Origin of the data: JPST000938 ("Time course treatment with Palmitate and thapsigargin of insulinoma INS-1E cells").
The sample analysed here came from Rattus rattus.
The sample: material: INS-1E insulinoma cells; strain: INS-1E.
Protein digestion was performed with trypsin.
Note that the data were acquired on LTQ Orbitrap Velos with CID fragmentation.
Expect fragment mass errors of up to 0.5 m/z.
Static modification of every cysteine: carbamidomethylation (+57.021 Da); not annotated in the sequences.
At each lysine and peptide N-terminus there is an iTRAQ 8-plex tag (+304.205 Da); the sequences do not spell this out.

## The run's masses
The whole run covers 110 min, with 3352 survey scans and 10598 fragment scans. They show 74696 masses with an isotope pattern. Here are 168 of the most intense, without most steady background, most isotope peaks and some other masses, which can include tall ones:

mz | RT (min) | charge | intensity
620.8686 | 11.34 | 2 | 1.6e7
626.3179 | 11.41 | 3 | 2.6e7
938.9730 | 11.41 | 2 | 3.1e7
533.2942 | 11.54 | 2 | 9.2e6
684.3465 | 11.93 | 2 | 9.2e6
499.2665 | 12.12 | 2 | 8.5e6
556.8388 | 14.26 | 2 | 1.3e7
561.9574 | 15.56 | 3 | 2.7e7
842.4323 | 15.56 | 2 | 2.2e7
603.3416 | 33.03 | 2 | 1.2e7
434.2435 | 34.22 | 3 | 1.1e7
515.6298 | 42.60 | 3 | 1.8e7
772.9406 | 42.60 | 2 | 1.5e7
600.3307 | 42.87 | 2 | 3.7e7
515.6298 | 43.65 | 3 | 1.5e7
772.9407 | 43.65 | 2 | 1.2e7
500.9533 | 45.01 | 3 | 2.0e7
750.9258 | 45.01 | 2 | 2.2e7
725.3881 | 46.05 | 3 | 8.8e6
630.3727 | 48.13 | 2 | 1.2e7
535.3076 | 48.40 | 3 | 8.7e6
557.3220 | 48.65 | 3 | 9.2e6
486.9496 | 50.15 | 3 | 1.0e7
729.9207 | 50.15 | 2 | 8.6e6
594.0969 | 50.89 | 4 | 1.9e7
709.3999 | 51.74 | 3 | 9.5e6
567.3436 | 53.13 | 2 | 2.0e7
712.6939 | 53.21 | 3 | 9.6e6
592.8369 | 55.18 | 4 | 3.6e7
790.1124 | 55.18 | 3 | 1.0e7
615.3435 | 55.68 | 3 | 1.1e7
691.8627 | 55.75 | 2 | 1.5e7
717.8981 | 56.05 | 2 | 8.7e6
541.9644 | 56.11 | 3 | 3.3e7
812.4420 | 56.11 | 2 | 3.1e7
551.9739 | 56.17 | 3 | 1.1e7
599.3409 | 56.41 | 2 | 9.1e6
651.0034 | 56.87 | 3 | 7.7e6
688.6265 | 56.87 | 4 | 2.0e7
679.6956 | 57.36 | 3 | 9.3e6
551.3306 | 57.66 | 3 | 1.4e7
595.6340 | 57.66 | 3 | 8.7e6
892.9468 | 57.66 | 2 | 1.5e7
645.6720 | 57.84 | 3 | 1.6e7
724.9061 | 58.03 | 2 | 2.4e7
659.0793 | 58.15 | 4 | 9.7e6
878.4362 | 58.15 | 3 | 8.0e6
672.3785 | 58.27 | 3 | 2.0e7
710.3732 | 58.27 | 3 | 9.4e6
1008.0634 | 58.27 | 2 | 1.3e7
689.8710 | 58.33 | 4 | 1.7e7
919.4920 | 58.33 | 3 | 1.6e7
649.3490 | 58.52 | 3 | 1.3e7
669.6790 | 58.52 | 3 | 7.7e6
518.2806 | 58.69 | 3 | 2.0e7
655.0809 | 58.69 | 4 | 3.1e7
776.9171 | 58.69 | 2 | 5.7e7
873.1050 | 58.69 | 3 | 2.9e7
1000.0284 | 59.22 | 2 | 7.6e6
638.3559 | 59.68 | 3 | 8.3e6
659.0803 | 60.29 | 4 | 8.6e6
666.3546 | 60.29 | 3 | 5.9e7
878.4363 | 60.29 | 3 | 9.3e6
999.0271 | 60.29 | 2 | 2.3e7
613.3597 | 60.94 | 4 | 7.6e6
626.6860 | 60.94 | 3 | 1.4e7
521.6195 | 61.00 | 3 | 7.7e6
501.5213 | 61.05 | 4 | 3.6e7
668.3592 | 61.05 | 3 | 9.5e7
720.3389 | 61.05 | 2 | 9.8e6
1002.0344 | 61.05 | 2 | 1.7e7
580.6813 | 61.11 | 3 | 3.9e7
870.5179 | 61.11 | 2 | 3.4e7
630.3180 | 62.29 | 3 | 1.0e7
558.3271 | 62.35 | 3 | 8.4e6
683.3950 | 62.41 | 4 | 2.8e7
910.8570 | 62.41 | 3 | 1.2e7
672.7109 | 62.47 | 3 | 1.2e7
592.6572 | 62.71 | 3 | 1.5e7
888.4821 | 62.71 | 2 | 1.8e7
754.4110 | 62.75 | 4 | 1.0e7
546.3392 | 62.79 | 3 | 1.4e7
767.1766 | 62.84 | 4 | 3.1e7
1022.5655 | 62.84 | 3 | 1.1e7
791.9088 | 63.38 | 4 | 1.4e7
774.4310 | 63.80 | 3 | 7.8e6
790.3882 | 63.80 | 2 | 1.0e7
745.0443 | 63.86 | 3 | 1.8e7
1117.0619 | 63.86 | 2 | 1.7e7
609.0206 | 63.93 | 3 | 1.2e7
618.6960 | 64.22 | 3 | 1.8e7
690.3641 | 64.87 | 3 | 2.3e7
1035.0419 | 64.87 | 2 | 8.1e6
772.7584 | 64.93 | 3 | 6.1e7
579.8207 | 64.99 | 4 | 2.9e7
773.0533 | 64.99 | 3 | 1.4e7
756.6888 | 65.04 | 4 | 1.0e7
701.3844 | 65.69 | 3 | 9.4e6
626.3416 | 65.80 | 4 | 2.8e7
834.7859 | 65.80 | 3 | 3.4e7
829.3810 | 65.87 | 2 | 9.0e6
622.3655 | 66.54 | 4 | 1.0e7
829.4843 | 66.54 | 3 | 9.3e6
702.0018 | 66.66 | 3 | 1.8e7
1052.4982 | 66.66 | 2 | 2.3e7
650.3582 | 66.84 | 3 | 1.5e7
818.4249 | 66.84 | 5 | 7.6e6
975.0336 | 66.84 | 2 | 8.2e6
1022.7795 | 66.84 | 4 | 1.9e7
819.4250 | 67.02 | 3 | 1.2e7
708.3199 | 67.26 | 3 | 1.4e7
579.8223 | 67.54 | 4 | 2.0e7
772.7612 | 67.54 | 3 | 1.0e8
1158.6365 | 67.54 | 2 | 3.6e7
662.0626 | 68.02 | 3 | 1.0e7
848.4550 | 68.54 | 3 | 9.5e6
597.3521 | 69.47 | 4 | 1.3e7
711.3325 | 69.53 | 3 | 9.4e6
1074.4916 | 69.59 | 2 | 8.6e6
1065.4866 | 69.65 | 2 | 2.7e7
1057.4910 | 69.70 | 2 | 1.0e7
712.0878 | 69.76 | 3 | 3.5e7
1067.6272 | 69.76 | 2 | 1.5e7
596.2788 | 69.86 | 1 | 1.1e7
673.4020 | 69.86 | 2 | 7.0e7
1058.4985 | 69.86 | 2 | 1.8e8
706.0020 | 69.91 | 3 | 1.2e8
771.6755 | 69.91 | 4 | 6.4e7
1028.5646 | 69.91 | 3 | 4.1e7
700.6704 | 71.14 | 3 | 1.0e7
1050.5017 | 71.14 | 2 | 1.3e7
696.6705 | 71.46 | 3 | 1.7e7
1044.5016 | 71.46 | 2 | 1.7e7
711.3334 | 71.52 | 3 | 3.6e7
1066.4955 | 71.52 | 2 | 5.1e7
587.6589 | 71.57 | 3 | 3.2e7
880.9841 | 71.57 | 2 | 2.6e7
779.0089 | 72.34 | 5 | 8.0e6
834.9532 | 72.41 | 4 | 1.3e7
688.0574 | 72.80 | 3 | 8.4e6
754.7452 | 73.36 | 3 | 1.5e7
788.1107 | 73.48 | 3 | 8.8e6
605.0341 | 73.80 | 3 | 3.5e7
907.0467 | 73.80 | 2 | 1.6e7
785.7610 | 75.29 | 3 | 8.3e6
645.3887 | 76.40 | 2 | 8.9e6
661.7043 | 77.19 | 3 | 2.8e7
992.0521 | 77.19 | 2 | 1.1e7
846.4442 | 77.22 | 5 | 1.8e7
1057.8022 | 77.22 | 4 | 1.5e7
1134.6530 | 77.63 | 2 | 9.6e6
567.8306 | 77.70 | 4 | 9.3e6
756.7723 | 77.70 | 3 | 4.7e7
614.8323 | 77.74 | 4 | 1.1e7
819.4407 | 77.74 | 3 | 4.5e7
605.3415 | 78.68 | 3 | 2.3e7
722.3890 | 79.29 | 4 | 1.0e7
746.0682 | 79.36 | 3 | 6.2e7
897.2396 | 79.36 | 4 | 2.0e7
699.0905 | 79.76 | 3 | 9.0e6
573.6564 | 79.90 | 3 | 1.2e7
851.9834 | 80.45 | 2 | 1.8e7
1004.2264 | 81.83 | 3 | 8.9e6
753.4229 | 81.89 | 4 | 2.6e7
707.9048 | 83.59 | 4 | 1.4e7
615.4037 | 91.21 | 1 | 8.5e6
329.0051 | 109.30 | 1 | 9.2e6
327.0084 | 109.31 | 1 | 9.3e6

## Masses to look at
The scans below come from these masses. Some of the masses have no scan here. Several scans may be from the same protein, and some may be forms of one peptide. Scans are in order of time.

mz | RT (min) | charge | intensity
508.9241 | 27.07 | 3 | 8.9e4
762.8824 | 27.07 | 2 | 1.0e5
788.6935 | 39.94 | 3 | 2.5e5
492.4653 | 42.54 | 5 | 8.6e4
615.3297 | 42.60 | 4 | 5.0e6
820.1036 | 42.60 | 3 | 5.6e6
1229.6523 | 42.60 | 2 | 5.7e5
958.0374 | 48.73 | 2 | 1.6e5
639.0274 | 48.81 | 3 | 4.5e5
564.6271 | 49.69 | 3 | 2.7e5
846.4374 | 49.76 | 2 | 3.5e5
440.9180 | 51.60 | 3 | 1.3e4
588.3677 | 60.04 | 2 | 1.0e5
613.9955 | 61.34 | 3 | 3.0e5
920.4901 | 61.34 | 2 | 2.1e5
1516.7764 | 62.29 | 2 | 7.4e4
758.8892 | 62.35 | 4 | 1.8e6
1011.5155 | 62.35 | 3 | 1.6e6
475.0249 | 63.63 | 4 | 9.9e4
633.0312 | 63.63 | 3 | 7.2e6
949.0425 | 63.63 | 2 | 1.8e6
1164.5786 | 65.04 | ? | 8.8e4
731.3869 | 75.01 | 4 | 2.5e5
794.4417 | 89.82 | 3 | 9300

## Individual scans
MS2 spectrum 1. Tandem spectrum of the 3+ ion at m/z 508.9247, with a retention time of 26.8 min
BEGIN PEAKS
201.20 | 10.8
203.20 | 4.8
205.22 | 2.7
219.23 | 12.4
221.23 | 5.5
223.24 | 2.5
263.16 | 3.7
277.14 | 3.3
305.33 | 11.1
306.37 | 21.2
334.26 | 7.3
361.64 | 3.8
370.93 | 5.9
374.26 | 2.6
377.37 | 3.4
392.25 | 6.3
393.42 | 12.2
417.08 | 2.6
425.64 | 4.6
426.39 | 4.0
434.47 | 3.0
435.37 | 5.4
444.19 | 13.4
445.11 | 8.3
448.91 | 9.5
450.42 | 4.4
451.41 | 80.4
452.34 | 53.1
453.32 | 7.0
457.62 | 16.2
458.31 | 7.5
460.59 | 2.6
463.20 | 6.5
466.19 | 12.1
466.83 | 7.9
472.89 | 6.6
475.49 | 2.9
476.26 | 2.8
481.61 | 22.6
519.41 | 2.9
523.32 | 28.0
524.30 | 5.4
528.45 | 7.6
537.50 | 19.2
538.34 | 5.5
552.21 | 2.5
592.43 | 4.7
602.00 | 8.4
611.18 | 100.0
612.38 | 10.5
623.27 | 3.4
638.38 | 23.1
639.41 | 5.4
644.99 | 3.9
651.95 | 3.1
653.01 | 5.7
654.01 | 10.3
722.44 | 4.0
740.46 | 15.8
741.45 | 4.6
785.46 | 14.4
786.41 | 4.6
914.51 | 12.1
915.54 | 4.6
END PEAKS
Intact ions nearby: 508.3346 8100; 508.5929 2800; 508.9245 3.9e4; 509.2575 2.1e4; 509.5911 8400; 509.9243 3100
Peak assignments: 451.41 = y1 +K, 306.37 = y2(2+) +C, 740.46 = y3 +E, 444.19 = y4(2+) +M(+15.99), 537.50 = y6(2+) +AD, 523.32 = b2 +FA, 638.38 = b3 +D, 785.46 = b4 +M(+15.99), 393.42 = b4(2+), 914.51 = b5 +E, 457.62 = b5(2+), 722.44 = y3-H2O, 448.91 = b5-H2O(2+), 524.30 = b2 isotope, 639.41 = b3 isotope, 741.45 = y3 isotope, 786.41 = b4 isotope, 915.54 = b5 isotope
What it could be:
#1 FADM(+15.99)ECK: firm
Protein: Pre-mRNA-splicing factor SYF1 (Xab2, Q99PK0, Rattus norvegicus)

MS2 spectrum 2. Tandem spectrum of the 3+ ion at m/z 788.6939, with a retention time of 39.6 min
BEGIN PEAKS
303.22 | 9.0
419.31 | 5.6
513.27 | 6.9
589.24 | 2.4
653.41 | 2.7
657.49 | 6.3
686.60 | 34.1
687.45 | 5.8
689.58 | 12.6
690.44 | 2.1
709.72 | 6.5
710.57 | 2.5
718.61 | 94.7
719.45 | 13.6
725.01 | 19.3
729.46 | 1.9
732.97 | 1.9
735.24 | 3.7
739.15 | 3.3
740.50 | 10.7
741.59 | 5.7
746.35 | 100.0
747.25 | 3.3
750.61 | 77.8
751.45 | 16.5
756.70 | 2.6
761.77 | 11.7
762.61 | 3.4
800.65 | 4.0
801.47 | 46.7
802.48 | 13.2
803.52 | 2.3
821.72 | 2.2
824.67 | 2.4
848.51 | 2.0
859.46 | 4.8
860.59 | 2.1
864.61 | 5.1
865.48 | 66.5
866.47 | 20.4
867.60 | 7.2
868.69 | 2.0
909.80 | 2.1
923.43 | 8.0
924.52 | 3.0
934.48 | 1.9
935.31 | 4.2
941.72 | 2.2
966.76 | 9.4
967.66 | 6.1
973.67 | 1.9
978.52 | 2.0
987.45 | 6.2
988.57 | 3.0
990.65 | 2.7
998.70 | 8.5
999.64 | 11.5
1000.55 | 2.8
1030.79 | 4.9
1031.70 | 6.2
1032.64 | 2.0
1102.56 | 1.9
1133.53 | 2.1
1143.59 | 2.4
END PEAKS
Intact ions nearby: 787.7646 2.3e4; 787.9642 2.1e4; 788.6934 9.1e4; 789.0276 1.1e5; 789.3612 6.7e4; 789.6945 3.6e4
Peak assignments: 303.22 = y2 +QR, 987.45 = y7, 1102.56 = y8 +D, 750.61 = y11(2+) +LRQ, 419.31 = b1 +N, 653.41 = b3 +M(+15.99)S, 865.48 = b5 +PD, 978.52 = b6 +L, 689.58 = b9(2+) +RQD, 966.76 = b13(2+), 1031.70 = b14(2+) +E, 866.47 = b5 isotope, 988.57 = y7 isotope
What it could be:
#1 NM(+15.99)SPDLRQDFNM(+31.99)MEQR: tentative
#2 NM(+15.99)SPDLRQDFNMM(+31.99)EQR: speculative
#3 NMSP(+15.99)DLRQDFNM(+31.99)MEQR: speculative
The peaks do not settle the modification site.
Protein: Gamma-adducin (Add3, Q62847, Rattus norvegicus)

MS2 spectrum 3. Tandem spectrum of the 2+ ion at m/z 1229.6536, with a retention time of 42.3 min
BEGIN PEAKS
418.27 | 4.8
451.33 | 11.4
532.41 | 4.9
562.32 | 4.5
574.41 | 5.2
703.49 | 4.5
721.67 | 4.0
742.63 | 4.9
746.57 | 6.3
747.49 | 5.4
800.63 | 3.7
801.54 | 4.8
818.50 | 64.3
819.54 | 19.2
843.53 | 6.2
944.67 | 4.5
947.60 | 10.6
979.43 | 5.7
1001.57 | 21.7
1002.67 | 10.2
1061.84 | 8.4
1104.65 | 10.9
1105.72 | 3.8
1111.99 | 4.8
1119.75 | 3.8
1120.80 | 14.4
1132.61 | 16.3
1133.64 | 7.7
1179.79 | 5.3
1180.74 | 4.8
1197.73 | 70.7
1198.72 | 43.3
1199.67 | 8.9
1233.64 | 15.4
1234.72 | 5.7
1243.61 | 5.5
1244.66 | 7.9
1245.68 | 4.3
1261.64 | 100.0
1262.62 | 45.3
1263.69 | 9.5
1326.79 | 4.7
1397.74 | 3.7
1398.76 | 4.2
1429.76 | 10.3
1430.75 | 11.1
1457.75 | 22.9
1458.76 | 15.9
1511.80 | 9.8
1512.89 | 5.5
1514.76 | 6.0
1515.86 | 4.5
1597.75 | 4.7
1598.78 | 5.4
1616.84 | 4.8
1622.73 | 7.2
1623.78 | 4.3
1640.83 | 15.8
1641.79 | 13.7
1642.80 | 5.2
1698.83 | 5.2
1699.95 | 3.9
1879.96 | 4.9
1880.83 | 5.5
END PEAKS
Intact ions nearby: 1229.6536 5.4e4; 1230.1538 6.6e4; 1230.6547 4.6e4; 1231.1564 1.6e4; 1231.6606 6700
Peak assignments: 451.33 = y1 +K, 742.63 = y3 +YQ, 843.53 = y4 +T, 944.67 = y5 +T, 1001.57 = y6 +G, 1197.73 = y8 +PV, 1326.79 = y9 +E, 1397.74 = y10 +A, 1511.80 = y11 +N, 1640.83 = y12 +E, 418.27 = b1 +L, 574.41 = b2 +R, 703.49 = b3 +E, 818.50 = b4 +D, 947.60 = b5 +E, 1132.61 = b7 +NA, 1261.64 = b8 +E, 1457.75 = b10 +PV, 1514.76 = b11 +G, 1879.96 = b14 +TTY, 562.32 = y2-NH3, 1179.79 = y8-H2O, 801.54 = b4-NH3, 1243.61 = b8-H2O, 1244.66 = b8-NH3, 1597.75 = b12-H2O, 1598.78 = b12-NH3, 1698.83 = b13-H2O, 1104.65 = a7, 1233.64 = a8, 1429.76 = a10, 819.54 = b4 isotope, 1002.67 = y6 isotope, 1133.64 = b7 isotope, 1198.72 = y8 isotope, 1245.68 = b8-NH3 isotope, 1262.62 = b8 isotope, 1458.76 = b10 isotope, 1512.89 = y11 isotope, 1515.86 = b11 isotope, 1641.79 = y12 isotope, 1880.83 = b14 isotope
What it could be:
#1 LREDENAEPVGTTYQK: firm
Protein: Drebrin (Dbn1, Q07266, Rattus norvegicus)

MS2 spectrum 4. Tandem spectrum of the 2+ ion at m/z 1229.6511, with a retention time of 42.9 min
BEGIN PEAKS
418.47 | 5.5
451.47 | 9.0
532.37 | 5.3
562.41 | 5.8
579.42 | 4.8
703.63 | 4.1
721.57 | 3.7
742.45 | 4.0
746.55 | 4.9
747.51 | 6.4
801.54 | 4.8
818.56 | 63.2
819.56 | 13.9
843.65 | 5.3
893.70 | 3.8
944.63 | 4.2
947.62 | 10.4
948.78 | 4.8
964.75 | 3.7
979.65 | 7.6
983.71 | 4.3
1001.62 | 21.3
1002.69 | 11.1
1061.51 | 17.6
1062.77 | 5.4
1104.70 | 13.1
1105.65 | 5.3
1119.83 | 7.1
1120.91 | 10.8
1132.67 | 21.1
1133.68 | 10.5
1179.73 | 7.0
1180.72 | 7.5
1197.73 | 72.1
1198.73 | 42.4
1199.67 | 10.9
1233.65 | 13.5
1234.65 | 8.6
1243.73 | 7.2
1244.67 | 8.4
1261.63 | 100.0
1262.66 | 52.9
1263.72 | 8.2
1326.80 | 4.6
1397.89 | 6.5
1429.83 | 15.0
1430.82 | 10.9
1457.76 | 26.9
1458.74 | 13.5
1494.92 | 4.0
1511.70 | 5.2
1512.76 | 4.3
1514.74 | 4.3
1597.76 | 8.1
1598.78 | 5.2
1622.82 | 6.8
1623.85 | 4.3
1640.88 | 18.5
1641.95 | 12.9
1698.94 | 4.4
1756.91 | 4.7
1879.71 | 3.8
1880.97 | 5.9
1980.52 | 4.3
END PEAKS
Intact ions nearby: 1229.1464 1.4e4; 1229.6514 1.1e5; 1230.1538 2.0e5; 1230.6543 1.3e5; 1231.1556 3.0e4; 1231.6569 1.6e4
Same precursor as scan 3. The peaks in common include scan 3's y3, y4, y5, y6, y8, y9, y10 and y12.
Peak assignments: 451.47 = y1 +K, 579.42 = y2 +Q, 742.45 = y3 +Y, 843.65 = y4 +T, 944.63 = y5 +T, 1001.62 = y6 +G, 1197.73 = y8 +PV, 1326.80 = y9 +E, 1397.89 = y10 +A, 1640.88 = y12 +EN, 418.47 = b1 +L, 703.63 = b3 +RE, 818.56 = b4 +D, 947.62 = b5 +E, 1061.51 = b6 +N, 1132.67 = b7 +A, 1261.63 = b8 +E, 1457.76 = b10 +PV, 1514.74 = b11 +G, 562.41 = y2-NH3, 983.71 = y6-H2O, 1179.73 = y8-H2O, 1180.72 = y8-NH3, 1494.92 = y11-NH3, 747.51 = y11-H2O(2+), 1622.82 = y12-H2O, 801.54 = b4-NH3, 1243.73 = b8-H2O, 1244.67 = b8-NH3, 1597.76 = b12-H2O, 1698.94 = b13-H2O, 1104.70 = a7, 1233.65 = a8, 1429.83 = a10, 819.56 = b4 isotope, 948.78 = b5 isotope, 1002.69 = y6 isotope, 1133.68 = b7 isotope, 1198.73 = y8 isotope, 1262.66 = b8 isotope, 1458.74 = b10 isotope, 1641.95 = y12 isotope
What it could be:
#1 LREDENAEPVGTTYQK: firm
Protein: Drebrin (Dbn1, Q07266, Rattus norvegicus)

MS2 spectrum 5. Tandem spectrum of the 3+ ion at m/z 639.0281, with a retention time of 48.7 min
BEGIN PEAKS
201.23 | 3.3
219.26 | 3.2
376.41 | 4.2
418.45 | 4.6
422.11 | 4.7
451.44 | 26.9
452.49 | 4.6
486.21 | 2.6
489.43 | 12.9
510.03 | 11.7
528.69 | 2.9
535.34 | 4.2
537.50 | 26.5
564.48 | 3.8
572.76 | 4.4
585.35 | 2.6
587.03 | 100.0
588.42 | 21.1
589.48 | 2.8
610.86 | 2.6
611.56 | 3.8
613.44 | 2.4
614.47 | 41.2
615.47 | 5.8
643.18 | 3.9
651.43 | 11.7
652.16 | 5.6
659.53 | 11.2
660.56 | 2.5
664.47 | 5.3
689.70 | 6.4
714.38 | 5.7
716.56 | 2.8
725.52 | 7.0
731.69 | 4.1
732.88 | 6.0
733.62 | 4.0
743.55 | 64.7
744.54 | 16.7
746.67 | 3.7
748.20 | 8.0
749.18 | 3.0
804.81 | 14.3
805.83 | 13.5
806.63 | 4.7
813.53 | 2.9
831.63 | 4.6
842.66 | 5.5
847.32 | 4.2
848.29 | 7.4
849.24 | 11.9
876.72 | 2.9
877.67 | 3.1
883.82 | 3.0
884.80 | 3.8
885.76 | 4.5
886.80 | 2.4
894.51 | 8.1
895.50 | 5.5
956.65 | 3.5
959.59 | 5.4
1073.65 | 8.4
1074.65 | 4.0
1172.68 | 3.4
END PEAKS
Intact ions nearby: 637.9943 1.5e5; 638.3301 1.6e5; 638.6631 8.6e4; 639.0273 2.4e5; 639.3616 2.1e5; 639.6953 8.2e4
Peak assignments: 451.44 = y1 +K, 614.47 = y2 +Y, 743.55 = y3 +E, 842.66 = y4 +V, 956.65 = y5 +N, 664.47 = y9(2+), 376.41 = b1 +A, 489.43 = b2 +I, 588.42 = b3 +V, 659.53 = b4 +A, 716.56 = b5 +G, 831.63 = b6 +D, 959.59 = b7 +Q, 1073.65 = b8 +N, 537.50 = b8(2+), 1172.68 = b9 +V, 587.03 = b9(2+), 651.43 = b10(2+) +E, 725.52 = y3-H2O, 813.53 = b6-H2O, 452.49 = y1 isotope, 589.48 = b3 isotope, 615.47 = y2 isotope, 660.56 = b4 isotope, 744.54 = y3 isotope, 1074.65 = b8 isotope
What it could be:
#1 AIVAGDQNVEYK: firm
Protein: Four and a half LIM domains protein 1 (Fhl1, Q9WUH4, Rattus norvegicus)

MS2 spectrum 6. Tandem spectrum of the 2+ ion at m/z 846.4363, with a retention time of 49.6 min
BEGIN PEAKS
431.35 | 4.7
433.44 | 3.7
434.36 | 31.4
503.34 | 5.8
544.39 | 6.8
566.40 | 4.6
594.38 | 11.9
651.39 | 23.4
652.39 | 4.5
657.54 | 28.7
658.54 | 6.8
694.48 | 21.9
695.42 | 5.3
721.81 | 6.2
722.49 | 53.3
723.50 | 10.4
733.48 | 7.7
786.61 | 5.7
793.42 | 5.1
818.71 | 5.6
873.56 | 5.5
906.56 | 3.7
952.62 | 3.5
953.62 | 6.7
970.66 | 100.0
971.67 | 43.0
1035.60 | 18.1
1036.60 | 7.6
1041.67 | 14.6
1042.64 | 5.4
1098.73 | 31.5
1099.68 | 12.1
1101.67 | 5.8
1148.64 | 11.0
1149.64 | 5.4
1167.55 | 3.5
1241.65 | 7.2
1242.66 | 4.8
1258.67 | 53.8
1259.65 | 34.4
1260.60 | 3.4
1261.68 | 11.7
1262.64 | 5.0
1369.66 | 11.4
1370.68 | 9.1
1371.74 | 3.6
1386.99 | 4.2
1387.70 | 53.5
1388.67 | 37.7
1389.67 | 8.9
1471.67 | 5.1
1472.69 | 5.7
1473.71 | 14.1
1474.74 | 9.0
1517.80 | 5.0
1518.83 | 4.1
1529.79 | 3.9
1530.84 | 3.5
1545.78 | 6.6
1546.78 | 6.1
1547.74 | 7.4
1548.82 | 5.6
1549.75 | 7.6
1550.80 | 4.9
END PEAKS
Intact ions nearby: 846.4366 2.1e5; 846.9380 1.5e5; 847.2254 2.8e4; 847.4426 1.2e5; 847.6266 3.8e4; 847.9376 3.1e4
Peak assignments: 431.35 = y3 +QQR, 544.39 = y4 +L, 657.54 = y5 +L, 786.61 = y6 +E, 873.56 = y7 +S, 970.66 = y8 +P, 1041.67 = y9 +A, 1098.73 = y10 +G, 1258.67 = y11 +C, 434.36 = b1 +E, 594.38 = b2 +C, 651.39 = b3 +G, 722.49 = b4 +A, 906.56 = b6 +PS, 1035.60 = b7 +E, 1148.64 = b8 +L, 1261.68 = b9 +L, 1517.80 = b11 +QQ, 952.62 = y8-H2O, 953.62 = y8-NH3, 1241.65 = y11-NH3, 566.40 = a2, 694.48 = a4, 652.39 = b3 isotope, 658.54 = y5 isotope, 723.50 = b4 isotope, 971.67 = y8 isotope, 1036.60 = b7 isotope, 1042.64 = y9 isotope, 1099.68 = y10 isotope, 1149.64 = b8 isotope, 1242.66 = y11-NH3 isotope, 1259.65 = y11 isotope, 1262.64 = b9 isotope, 1518.83 = b11 isotope
What it could be:
#1 ECGAPSELLQQR: firm
Protein: Multidrug resistance-associated protein 1 (Abcc1, Q8CG09, Rattus norvegicus)

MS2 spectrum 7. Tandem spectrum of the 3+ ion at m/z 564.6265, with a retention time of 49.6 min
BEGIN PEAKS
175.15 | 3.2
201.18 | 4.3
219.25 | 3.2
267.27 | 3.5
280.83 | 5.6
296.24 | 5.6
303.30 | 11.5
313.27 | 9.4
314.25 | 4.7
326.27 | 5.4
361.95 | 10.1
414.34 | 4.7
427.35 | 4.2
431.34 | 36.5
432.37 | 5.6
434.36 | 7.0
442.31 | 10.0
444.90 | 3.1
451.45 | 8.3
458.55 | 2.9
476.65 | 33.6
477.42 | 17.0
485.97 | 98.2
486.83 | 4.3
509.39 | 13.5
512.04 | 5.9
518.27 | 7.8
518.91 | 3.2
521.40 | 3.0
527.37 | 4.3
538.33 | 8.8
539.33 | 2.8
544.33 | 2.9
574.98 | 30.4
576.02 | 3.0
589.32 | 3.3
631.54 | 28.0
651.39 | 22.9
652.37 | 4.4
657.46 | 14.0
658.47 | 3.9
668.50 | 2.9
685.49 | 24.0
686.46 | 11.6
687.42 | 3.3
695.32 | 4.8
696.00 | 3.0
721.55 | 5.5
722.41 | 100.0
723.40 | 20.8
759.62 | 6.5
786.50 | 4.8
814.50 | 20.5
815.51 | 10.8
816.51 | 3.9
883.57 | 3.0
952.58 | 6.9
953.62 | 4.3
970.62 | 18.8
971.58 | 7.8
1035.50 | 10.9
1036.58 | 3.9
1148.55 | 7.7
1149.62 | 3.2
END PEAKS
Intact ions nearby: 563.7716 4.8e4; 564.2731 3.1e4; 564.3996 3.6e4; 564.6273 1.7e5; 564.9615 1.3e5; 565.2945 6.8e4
Same neutral mass as scan 6, in a different charge state and at about the same time. Recurring here: scan 6's b4, b7, b8, y3, y4, y5, y6 and y8.
Peak assignments: 175.15 = y1 +R, 303.30 = y2 +Q, 431.34 = y3 +Q, 544.33 = y4 +L, 657.46 = y5 +L, 786.50 = y6 +E, 970.62 = y8 +PS, 485.97 = y8(2+), 521.40 = y9(2+) +A, 434.36 = b1 +E, 651.39 = b3 +CG, 722.41 = b4 +A, 361.95 = b4(2+), 1035.50 = b7 +PSE, 518.27 = b7(2+), 1148.55 = b8 +L, 574.98 = b8(2+), 631.54 = b9(2+) +L, 759.62 = b11(2+) +QQ, 414.34 = y3-NH3, 527.37 = y4-NH3, 952.58 = y8-H2O, 509.39 = b7-H2O(2+), 432.37 = y3 isotope, 652.37 = b3 isotope, 658.47 = y5 isotope, 723.40 = b4 isotope, 971.58 = y8 isotope, 1036.58 = b7 isotope, 1149.62 = b8 isotope
What it could be:
#1 ECGAPSELLQQR: firm
Protein: Multidrug resistance-associated protein 1 (Abcc1, Q8CG09, Rattus norvegicus)

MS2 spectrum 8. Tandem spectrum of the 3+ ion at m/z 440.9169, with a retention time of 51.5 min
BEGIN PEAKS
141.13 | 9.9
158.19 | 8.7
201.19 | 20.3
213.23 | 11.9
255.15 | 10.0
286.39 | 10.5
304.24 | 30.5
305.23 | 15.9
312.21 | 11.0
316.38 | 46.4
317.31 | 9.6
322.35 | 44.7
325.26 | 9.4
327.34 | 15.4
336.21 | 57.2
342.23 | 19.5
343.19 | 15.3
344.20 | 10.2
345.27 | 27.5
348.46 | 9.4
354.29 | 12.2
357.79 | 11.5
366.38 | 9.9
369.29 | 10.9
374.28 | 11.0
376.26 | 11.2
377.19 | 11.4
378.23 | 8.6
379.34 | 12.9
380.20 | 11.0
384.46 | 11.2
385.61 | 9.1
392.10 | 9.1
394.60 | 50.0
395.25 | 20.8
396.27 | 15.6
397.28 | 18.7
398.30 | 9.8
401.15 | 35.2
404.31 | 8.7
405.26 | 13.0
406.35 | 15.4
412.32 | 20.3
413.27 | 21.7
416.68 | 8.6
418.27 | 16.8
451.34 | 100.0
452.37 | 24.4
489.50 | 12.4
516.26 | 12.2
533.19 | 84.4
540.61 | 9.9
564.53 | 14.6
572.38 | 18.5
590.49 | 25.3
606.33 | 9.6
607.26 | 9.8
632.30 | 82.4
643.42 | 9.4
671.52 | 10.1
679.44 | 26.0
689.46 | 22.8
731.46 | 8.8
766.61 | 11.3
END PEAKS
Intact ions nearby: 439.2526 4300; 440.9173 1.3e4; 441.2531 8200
Peak assignments: 304.24 = y2 +ER, 533.19 = y4 +ND, 632.30 = y5 +V, 316.38 = y5(2+), 731.46 = y6 +V, 366.38 = y6(2+), 416.68 = y7(2+) +T, 418.27 = b1 +L, 590.49 = b3 +AT, 689.46 = b4 +V, 345.27 = b4(2+), 394.60 = b5(2+) +V, 401.15 = y3-H2O, 572.38 = b3-H2O, 336.21 = b4-H2O(2+)
What it could be:
#1 LATVVNDER: firm
Protein: Pre-mRNA-splicing factor SYF1 (Xab2, Q99PK0, Rattus norvegicus)

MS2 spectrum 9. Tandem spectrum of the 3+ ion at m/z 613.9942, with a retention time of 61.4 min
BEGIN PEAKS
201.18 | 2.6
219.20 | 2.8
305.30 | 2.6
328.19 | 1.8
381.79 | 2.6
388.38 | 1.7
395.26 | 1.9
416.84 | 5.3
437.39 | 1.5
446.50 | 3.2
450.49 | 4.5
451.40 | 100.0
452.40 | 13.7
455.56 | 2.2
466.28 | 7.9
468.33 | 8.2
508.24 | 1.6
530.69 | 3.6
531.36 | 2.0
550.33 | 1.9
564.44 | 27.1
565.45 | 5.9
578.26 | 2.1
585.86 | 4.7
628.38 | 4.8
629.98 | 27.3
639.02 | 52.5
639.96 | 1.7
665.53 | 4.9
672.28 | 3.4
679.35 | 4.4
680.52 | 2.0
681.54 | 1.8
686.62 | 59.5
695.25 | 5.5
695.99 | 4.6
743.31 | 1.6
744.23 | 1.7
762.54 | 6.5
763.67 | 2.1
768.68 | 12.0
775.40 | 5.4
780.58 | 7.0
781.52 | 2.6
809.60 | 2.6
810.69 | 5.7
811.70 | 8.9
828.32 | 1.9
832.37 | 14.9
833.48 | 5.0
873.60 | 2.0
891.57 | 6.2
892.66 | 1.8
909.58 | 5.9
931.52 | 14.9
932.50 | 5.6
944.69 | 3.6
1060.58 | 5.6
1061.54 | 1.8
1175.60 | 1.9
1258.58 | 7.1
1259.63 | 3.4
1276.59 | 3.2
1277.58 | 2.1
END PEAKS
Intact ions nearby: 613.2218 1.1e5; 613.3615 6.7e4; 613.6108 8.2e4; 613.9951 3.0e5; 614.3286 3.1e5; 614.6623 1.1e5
Peak assignments: 451.40 = y1 +K, 564.44 = y2 +L, 665.53 = y3 +T, 780.58 = y4 +D, 909.58 = y5 +E, 455.56 = y5(2+), 468.33 = b1 +Y, 628.38 = b2 +C, 775.40 = b3 +F, 832.37 = b4 +G, 931.52 = b5 +V, 466.28 = b5(2+), 1060.58 = b6 +E, 1175.60 = b7 +D, 1276.59 = b8 +T, 639.02 = b8(2+), 762.54 = y4-H2O, 891.57 = y5-H2O, 1258.58 = b8-H2O, 629.98 = b8-H2O(2+), 686.62 = b9-H2O(2+) or y9(2+), 452.40 = y1 isotope, 565.45 = y2 isotope, 763.67 = y4-H2O isotope, 781.52 = y4 isotope, 833.48 = b4 isotope, 892.66 = y5-H2O isotope, 932.50 = b5 isotope, 1061.54 = b6 isotope, 1259.63 = b8-H2O isotope, 1277.58 = b8 isotope
What it could be:
#1 YCFGVEDTLK: firm
Protein: Eukaryotic peptide chain release factor subunit 1 (Etf1, Q5U2Q7, Rattus norvegicus)

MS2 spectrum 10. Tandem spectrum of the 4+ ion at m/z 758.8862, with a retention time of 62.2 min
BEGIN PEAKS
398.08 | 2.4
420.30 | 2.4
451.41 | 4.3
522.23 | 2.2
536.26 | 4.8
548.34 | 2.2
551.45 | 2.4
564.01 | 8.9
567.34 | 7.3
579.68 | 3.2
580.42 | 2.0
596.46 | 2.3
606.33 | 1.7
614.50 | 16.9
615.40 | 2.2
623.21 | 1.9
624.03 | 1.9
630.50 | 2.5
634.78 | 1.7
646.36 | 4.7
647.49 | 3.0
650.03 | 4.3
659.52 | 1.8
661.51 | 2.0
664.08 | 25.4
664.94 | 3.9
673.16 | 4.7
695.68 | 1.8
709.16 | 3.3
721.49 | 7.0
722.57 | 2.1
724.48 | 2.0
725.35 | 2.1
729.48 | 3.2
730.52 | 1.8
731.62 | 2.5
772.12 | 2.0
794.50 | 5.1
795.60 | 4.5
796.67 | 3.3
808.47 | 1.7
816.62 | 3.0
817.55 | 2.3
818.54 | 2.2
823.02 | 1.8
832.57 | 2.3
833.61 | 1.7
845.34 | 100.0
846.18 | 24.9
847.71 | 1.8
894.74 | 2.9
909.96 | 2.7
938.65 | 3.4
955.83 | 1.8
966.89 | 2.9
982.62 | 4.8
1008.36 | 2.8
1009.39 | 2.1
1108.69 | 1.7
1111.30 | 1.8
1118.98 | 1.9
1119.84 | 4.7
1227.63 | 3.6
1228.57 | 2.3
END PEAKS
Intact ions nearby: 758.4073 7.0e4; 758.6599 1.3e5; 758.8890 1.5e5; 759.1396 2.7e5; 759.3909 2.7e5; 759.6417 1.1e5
Peak assignments: 845.34 = y16(2+), 564.01 = y16(3+), 894.74 = y17(2+) +V, 420.30 = b1 +D, 567.34 = b2 +F, 721.49 = b4 +PG, 646.36 = b3-H2O, 1227.63 = b10-H2O, 614.50 = y5-NH3 or b10-H2O(2+), 664.08 = b11-H2O(2+) or b3, 722.57 = b4 isotope, 1228.57 = b10-H2O isotope
What it could be:
#1 DFPGPPGEGSVPGPGVVSYTTVQDGRR: good
Protein: Erythrocyte membrane protein band 4.1-like 2 (Epb41l2, A0A0G2K162, Rattus norvegicus)

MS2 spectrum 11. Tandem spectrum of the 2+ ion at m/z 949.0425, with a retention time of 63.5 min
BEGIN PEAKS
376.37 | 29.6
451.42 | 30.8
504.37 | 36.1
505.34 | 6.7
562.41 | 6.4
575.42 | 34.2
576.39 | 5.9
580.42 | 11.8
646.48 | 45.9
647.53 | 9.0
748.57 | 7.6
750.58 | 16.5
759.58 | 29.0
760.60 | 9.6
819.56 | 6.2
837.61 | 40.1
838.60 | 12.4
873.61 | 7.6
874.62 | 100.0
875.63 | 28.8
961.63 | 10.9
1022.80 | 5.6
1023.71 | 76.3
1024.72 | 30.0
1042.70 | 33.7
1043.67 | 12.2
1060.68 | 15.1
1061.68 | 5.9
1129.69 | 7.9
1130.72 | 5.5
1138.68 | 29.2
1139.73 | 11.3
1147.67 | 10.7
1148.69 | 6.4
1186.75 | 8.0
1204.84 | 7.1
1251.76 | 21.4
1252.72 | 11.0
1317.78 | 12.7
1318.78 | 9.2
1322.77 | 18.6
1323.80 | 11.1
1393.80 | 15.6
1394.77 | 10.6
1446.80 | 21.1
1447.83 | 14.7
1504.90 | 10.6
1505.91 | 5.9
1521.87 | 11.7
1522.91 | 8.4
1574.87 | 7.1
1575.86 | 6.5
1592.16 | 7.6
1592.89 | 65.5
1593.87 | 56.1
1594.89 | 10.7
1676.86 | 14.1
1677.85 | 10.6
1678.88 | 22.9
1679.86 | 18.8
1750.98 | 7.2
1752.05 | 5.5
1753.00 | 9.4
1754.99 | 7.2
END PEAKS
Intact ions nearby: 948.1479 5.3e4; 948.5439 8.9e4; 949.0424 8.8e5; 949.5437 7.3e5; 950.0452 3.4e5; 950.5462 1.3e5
Peak assignments: 451.42 = y1 +K, 580.42 = y2 +E, 750.58 = y4 +GL, 837.61 = y5 +S, 1023.71 = y7 +SV, 1138.68 = y8 +D, 1251.76 = y9 +L, 1322.77 = y10 +A, 1393.80 = y11 +A, 1521.87 = y12 +Q, 376.37 = b1 +A, 504.37 = b2 +Q, 575.42 = b3 +A, 646.48 = b4 +A, 759.58 = b5 +L, 874.62 = b6 +D, 961.63 = b7 +S, 1060.68 = b8 +V, 1147.67 = b9 +S, 1204.84 = b10 +G, 1317.78 = b11 +L, 1446.80 = b12 +E, 562.41 = y2-H2O, 819.56 = y5-H2O, 1504.90 = y12-NH3, 1042.70 = b8-H2O, 1129.69 = b9-H2O, 1186.75 = b10-H2O, 505.34 = b2 isotope, 576.39 = b3 isotope, 647.53 = b4 isotope, 760.60 = b5 isotope, 838.60 = y5 isotope, 875.63 = b6 isotope, 1024.72 = y7 isotope, 1061.68 = b8 isotope, 1139.73 = y8 isotope, 1148.69 = b9 isotope, 1252.72 = y9 isotope, 1318.78 = b11 isotope, 1323.80 = y10 isotope, 1394.77 = y11 isotope, 1447.83 = b12 isotope, 1505.91 = y12-NH3 isotope, 1522.91 = y12 isotope
What it could be:
#1 AQAALDSVSGLEK: firm
Protein: Huntingtin-interacting protein 1-related protein (Hip1r, Q99PW9, Rattus norvegicus)

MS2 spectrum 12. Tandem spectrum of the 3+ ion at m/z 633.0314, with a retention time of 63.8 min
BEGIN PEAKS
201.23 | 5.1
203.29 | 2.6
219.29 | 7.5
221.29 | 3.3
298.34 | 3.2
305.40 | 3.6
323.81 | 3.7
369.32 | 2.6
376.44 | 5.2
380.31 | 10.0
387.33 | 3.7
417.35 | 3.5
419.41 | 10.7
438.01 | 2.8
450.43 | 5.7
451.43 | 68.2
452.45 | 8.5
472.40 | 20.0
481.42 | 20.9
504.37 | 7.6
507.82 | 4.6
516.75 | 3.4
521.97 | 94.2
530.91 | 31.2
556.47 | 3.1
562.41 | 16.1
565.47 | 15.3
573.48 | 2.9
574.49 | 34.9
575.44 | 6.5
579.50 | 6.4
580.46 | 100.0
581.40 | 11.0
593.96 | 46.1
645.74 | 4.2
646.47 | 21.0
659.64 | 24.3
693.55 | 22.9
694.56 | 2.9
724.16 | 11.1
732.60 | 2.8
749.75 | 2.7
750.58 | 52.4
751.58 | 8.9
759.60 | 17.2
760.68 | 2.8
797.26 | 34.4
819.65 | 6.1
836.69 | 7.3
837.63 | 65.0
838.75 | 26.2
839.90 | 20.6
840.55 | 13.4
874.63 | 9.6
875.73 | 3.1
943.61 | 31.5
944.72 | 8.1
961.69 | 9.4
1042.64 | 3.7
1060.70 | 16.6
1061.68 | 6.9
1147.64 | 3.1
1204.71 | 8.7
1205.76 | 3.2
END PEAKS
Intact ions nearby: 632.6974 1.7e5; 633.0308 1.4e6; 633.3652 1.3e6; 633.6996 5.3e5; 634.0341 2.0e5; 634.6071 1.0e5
Same neutral mass as scan 11, at another charge and at about the same time. Recurring here: that scan's b7, b8, b9, b10, y1, y2, y4 and y5.
Peak assignments: 451.43 = y1 +K, 580.46 = y2 +E, 693.55 = y3 +L, 750.58 = y4 +G, 837.63 = y5 +S, 419.41 = y5(2+), 376.44 = b1 +A, 504.37 = b2 +Q, 646.47 = b4 +AA, 759.60 = b5 +L, 380.31 = b5(2+), 874.63 = b6 +D, 438.01 = b6(2+), 961.69 = b7 +S, 481.42 = b7(2+), 1060.70 = b8 +V, 530.91 = b8(2+), 1147.64 = b9 +S, 574.49 = b9(2+), 1204.71 = b10 +G, 659.64 = b11(2+) +L, 724.16 = b12(2+) +E, 562.41 = y2-H2O, 732.60 = y4-H2O, 819.65 = y5-H2O, 943.61 = b7-H2O, 472.40 = b7-H2O(2+), 1042.64 = b8-H2O, 521.97 = b8-H2O(2+), 565.47 = b9-H2O(2+), 593.96 = b10-H2O(2+), 452.45 = y1 isotope, 581.40 = y2 isotope, 694.56 = y3 isotope, 751.58 = y4 isotope, 760.68 = b5 isotope, 838.75 = y5 isotope, 875.73 = b6 isotope, 944.72 = b7-H2O isotope, 1061.68 = b8 isotope, 1205.76 = b10 isotope
What it could be:
#1 AQAALDSVSGLEK: firm
Protein: Huntingtin-interacting protein 1-related protein (Hip1r, Q99PW9, Rattus norvegicus)

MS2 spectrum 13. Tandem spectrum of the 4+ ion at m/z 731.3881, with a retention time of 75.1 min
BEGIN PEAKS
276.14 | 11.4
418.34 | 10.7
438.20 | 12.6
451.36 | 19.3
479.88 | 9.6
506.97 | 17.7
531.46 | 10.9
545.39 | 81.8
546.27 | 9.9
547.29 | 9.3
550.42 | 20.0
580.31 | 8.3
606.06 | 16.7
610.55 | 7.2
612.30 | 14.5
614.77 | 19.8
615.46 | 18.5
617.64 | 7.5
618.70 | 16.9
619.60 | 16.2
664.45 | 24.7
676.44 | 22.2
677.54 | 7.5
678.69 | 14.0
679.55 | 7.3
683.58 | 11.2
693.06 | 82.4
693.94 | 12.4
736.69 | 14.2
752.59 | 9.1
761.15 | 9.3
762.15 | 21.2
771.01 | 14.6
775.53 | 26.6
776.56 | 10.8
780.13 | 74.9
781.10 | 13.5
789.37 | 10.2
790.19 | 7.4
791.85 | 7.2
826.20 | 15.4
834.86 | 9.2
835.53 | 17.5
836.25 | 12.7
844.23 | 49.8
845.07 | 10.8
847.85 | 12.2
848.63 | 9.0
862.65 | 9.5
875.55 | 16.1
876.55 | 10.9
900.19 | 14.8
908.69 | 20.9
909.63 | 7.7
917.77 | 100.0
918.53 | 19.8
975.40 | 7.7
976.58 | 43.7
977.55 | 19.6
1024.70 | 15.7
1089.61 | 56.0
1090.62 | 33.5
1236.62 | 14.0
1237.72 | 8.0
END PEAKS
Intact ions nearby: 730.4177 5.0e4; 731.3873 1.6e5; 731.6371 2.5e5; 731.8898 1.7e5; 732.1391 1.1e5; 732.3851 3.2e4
Peak assignments: 451.36 = y1 +K, 875.55 = y5, 506.97 = y6(2+) +H, 550.42 = y7(2+) +S, 693.06 = y10(2+) +GVE, 736.69 = y11(2+) +S, 780.13 = y12(2+) +S, 844.23 = y13(2+) +Q, 917.77 = y14(2+) +F, 612.30 = y14(3+), 418.34 = b1 +L, 676.44 = b3 +EE, 775.53 = b4 +V, 862.65 = b5 +S, 976.58 = b6 +N, 1089.61 = b7 +I, 545.39 = b7(2+), 1024.70 = b16(2+), 908.69 = y14-H2O(2+), 761.15 = b11-H2O(2+), 664.45 = y3-NH3 or y9(2+), 1236.62 = b8 or b20(2+), 677.54 = b3 isotope, 776.56 = b4 isotope, 876.55 = y5 isotope, 977.55 = b6 isotope, 1090.62 = b7 isotope
What it could be:
#1 LEEVSNIFQSSGVESHPPETK: firm
Protein: StAR-related lipid transfer domain containing 7 (Stard7, D3ZXY9, Rattus norvegicus)

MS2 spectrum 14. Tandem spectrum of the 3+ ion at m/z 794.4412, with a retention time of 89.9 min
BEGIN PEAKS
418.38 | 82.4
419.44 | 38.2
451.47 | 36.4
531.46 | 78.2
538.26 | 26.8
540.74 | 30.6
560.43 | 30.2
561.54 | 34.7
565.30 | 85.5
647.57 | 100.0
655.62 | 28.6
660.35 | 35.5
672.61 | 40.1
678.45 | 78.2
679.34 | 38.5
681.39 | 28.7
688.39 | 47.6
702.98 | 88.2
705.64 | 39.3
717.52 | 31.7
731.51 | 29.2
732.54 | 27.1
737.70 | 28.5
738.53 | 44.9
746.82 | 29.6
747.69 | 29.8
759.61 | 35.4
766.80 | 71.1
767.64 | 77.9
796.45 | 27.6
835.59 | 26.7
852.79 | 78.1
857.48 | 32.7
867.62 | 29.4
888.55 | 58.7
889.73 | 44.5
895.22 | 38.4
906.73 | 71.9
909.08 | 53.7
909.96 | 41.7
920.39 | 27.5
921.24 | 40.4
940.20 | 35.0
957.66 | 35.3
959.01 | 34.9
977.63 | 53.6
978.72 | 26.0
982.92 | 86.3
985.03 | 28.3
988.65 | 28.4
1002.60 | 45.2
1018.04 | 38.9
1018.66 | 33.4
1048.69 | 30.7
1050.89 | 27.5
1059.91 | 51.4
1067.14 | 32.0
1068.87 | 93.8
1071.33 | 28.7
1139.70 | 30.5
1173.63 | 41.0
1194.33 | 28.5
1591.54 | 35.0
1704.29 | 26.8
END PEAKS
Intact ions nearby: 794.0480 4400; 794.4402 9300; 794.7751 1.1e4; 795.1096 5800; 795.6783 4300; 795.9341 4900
Peak assignments: 565.30 = y5, 678.45 = y6 +L, 906.73 = y8 +DI, 977.63 = y9 +A, 1048.69 = y10 +A, 747.69 = y14(2+), 531.46 = b2 +IL, 702.98 = b10(2+), 738.53 = b11(2+) +A, 852.79 = b13(2+) +DI, 909.08 = b14(2+) +L, 1018.04 = b16(2+) +M(+15.99)A, 1068.87 = b17(2+) +T, 957.66 = b6-H2O, 418.38 = b1 or y4, 888.55 = b5 or y8-H2O, 982.92 = b15(2+) or y18(2+), 679.34 = y6 isotope, 978.72 = y9 isotope
What it could be:
#1 ILPFLSTEQAADILM(+15.99)ATAR: good
Protein: Protein PAT1 homolog 1 (Patl1, B5DF93, Rattus norvegicus)

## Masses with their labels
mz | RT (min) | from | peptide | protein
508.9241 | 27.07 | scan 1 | FADM(+15.99)ECK | Xab2
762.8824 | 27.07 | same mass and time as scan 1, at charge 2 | FADM(+15.99)ECK | Xab2
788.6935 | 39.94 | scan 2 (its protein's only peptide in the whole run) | NM(+15.99)SPDLRQDFNM(+31.99)MEQR (site uncertain) | Add3 (rests on one peptide)
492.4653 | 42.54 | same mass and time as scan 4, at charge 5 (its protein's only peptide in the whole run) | LREDENAEPVGTTYQK | Dbn1 (rests on one peptide)
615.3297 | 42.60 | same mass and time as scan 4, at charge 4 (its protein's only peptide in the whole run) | LREDENAEPVGTTYQK | Dbn1 (rests on one peptide)
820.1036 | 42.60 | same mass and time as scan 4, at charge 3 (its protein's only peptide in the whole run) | LREDENAEPVGTTYQK | Dbn1 (rests on one peptide)
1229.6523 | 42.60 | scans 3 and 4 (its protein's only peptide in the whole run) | LREDENAEPVGTTYQK | Dbn1 (rests on one peptide)
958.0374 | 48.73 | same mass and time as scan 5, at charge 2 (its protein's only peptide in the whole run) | AIVAGDQNVEYK | Fhl1 (rests on one peptide)
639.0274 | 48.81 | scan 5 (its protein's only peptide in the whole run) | AIVAGDQNVEYK | Fhl1 (rests on one peptide)
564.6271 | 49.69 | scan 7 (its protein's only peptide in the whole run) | ECGAPSELLQQR | Abcc1 (rests on one peptide)
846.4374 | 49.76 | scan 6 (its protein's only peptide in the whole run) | ECGAPSELLQQR | Abcc1 (rests on one peptide)
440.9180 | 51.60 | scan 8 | LATVVNDER | Xab2
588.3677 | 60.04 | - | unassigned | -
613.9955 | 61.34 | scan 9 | YCFGVEDTLK | Etf1
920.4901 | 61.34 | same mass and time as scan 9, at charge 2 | YCFGVEDTLK | Etf1
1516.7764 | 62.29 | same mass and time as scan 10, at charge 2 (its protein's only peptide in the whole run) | DFPGPPGEGSVPGPGVVSYTTVQDGRR | Epb41l2 (rests on one peptide)
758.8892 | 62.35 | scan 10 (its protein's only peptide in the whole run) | DFPGPPGEGSVPGPGVVSYTTVQDGRR | Epb41l2 (rests on one peptide)
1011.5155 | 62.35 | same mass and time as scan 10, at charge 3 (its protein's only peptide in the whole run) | DFPGPPGEGSVPGPGVVSYTTVQDGRR | Epb41l2 (rests on one peptide)
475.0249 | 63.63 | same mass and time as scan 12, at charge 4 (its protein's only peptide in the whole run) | AQAALDSVSGLEK | Hip1r (rests on one peptide)
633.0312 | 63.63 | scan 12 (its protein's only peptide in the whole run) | AQAALDSVSGLEK | Hip1r (rests on one peptide)
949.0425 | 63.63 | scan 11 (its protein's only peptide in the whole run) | AQAALDSVSGLEK | Hip1r (rests on one peptide)
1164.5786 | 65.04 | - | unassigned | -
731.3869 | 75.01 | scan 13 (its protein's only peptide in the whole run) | LEEVSNIFQSSGVESHPPETK | Stard7 (rests on one peptide)
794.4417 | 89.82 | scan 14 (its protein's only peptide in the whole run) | ILPFLSTEQAADILM(+15.99)ATAR | Patl1 (rests on one peptide)

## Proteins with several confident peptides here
- Scans 1 and 8: 2 peptides of Pre-mRNA-splicing factor SYF1 (Xab2, Q99PK0, Rattus norvegicus). These scans cover residues 200-208 and 671-677 of its 855 residues.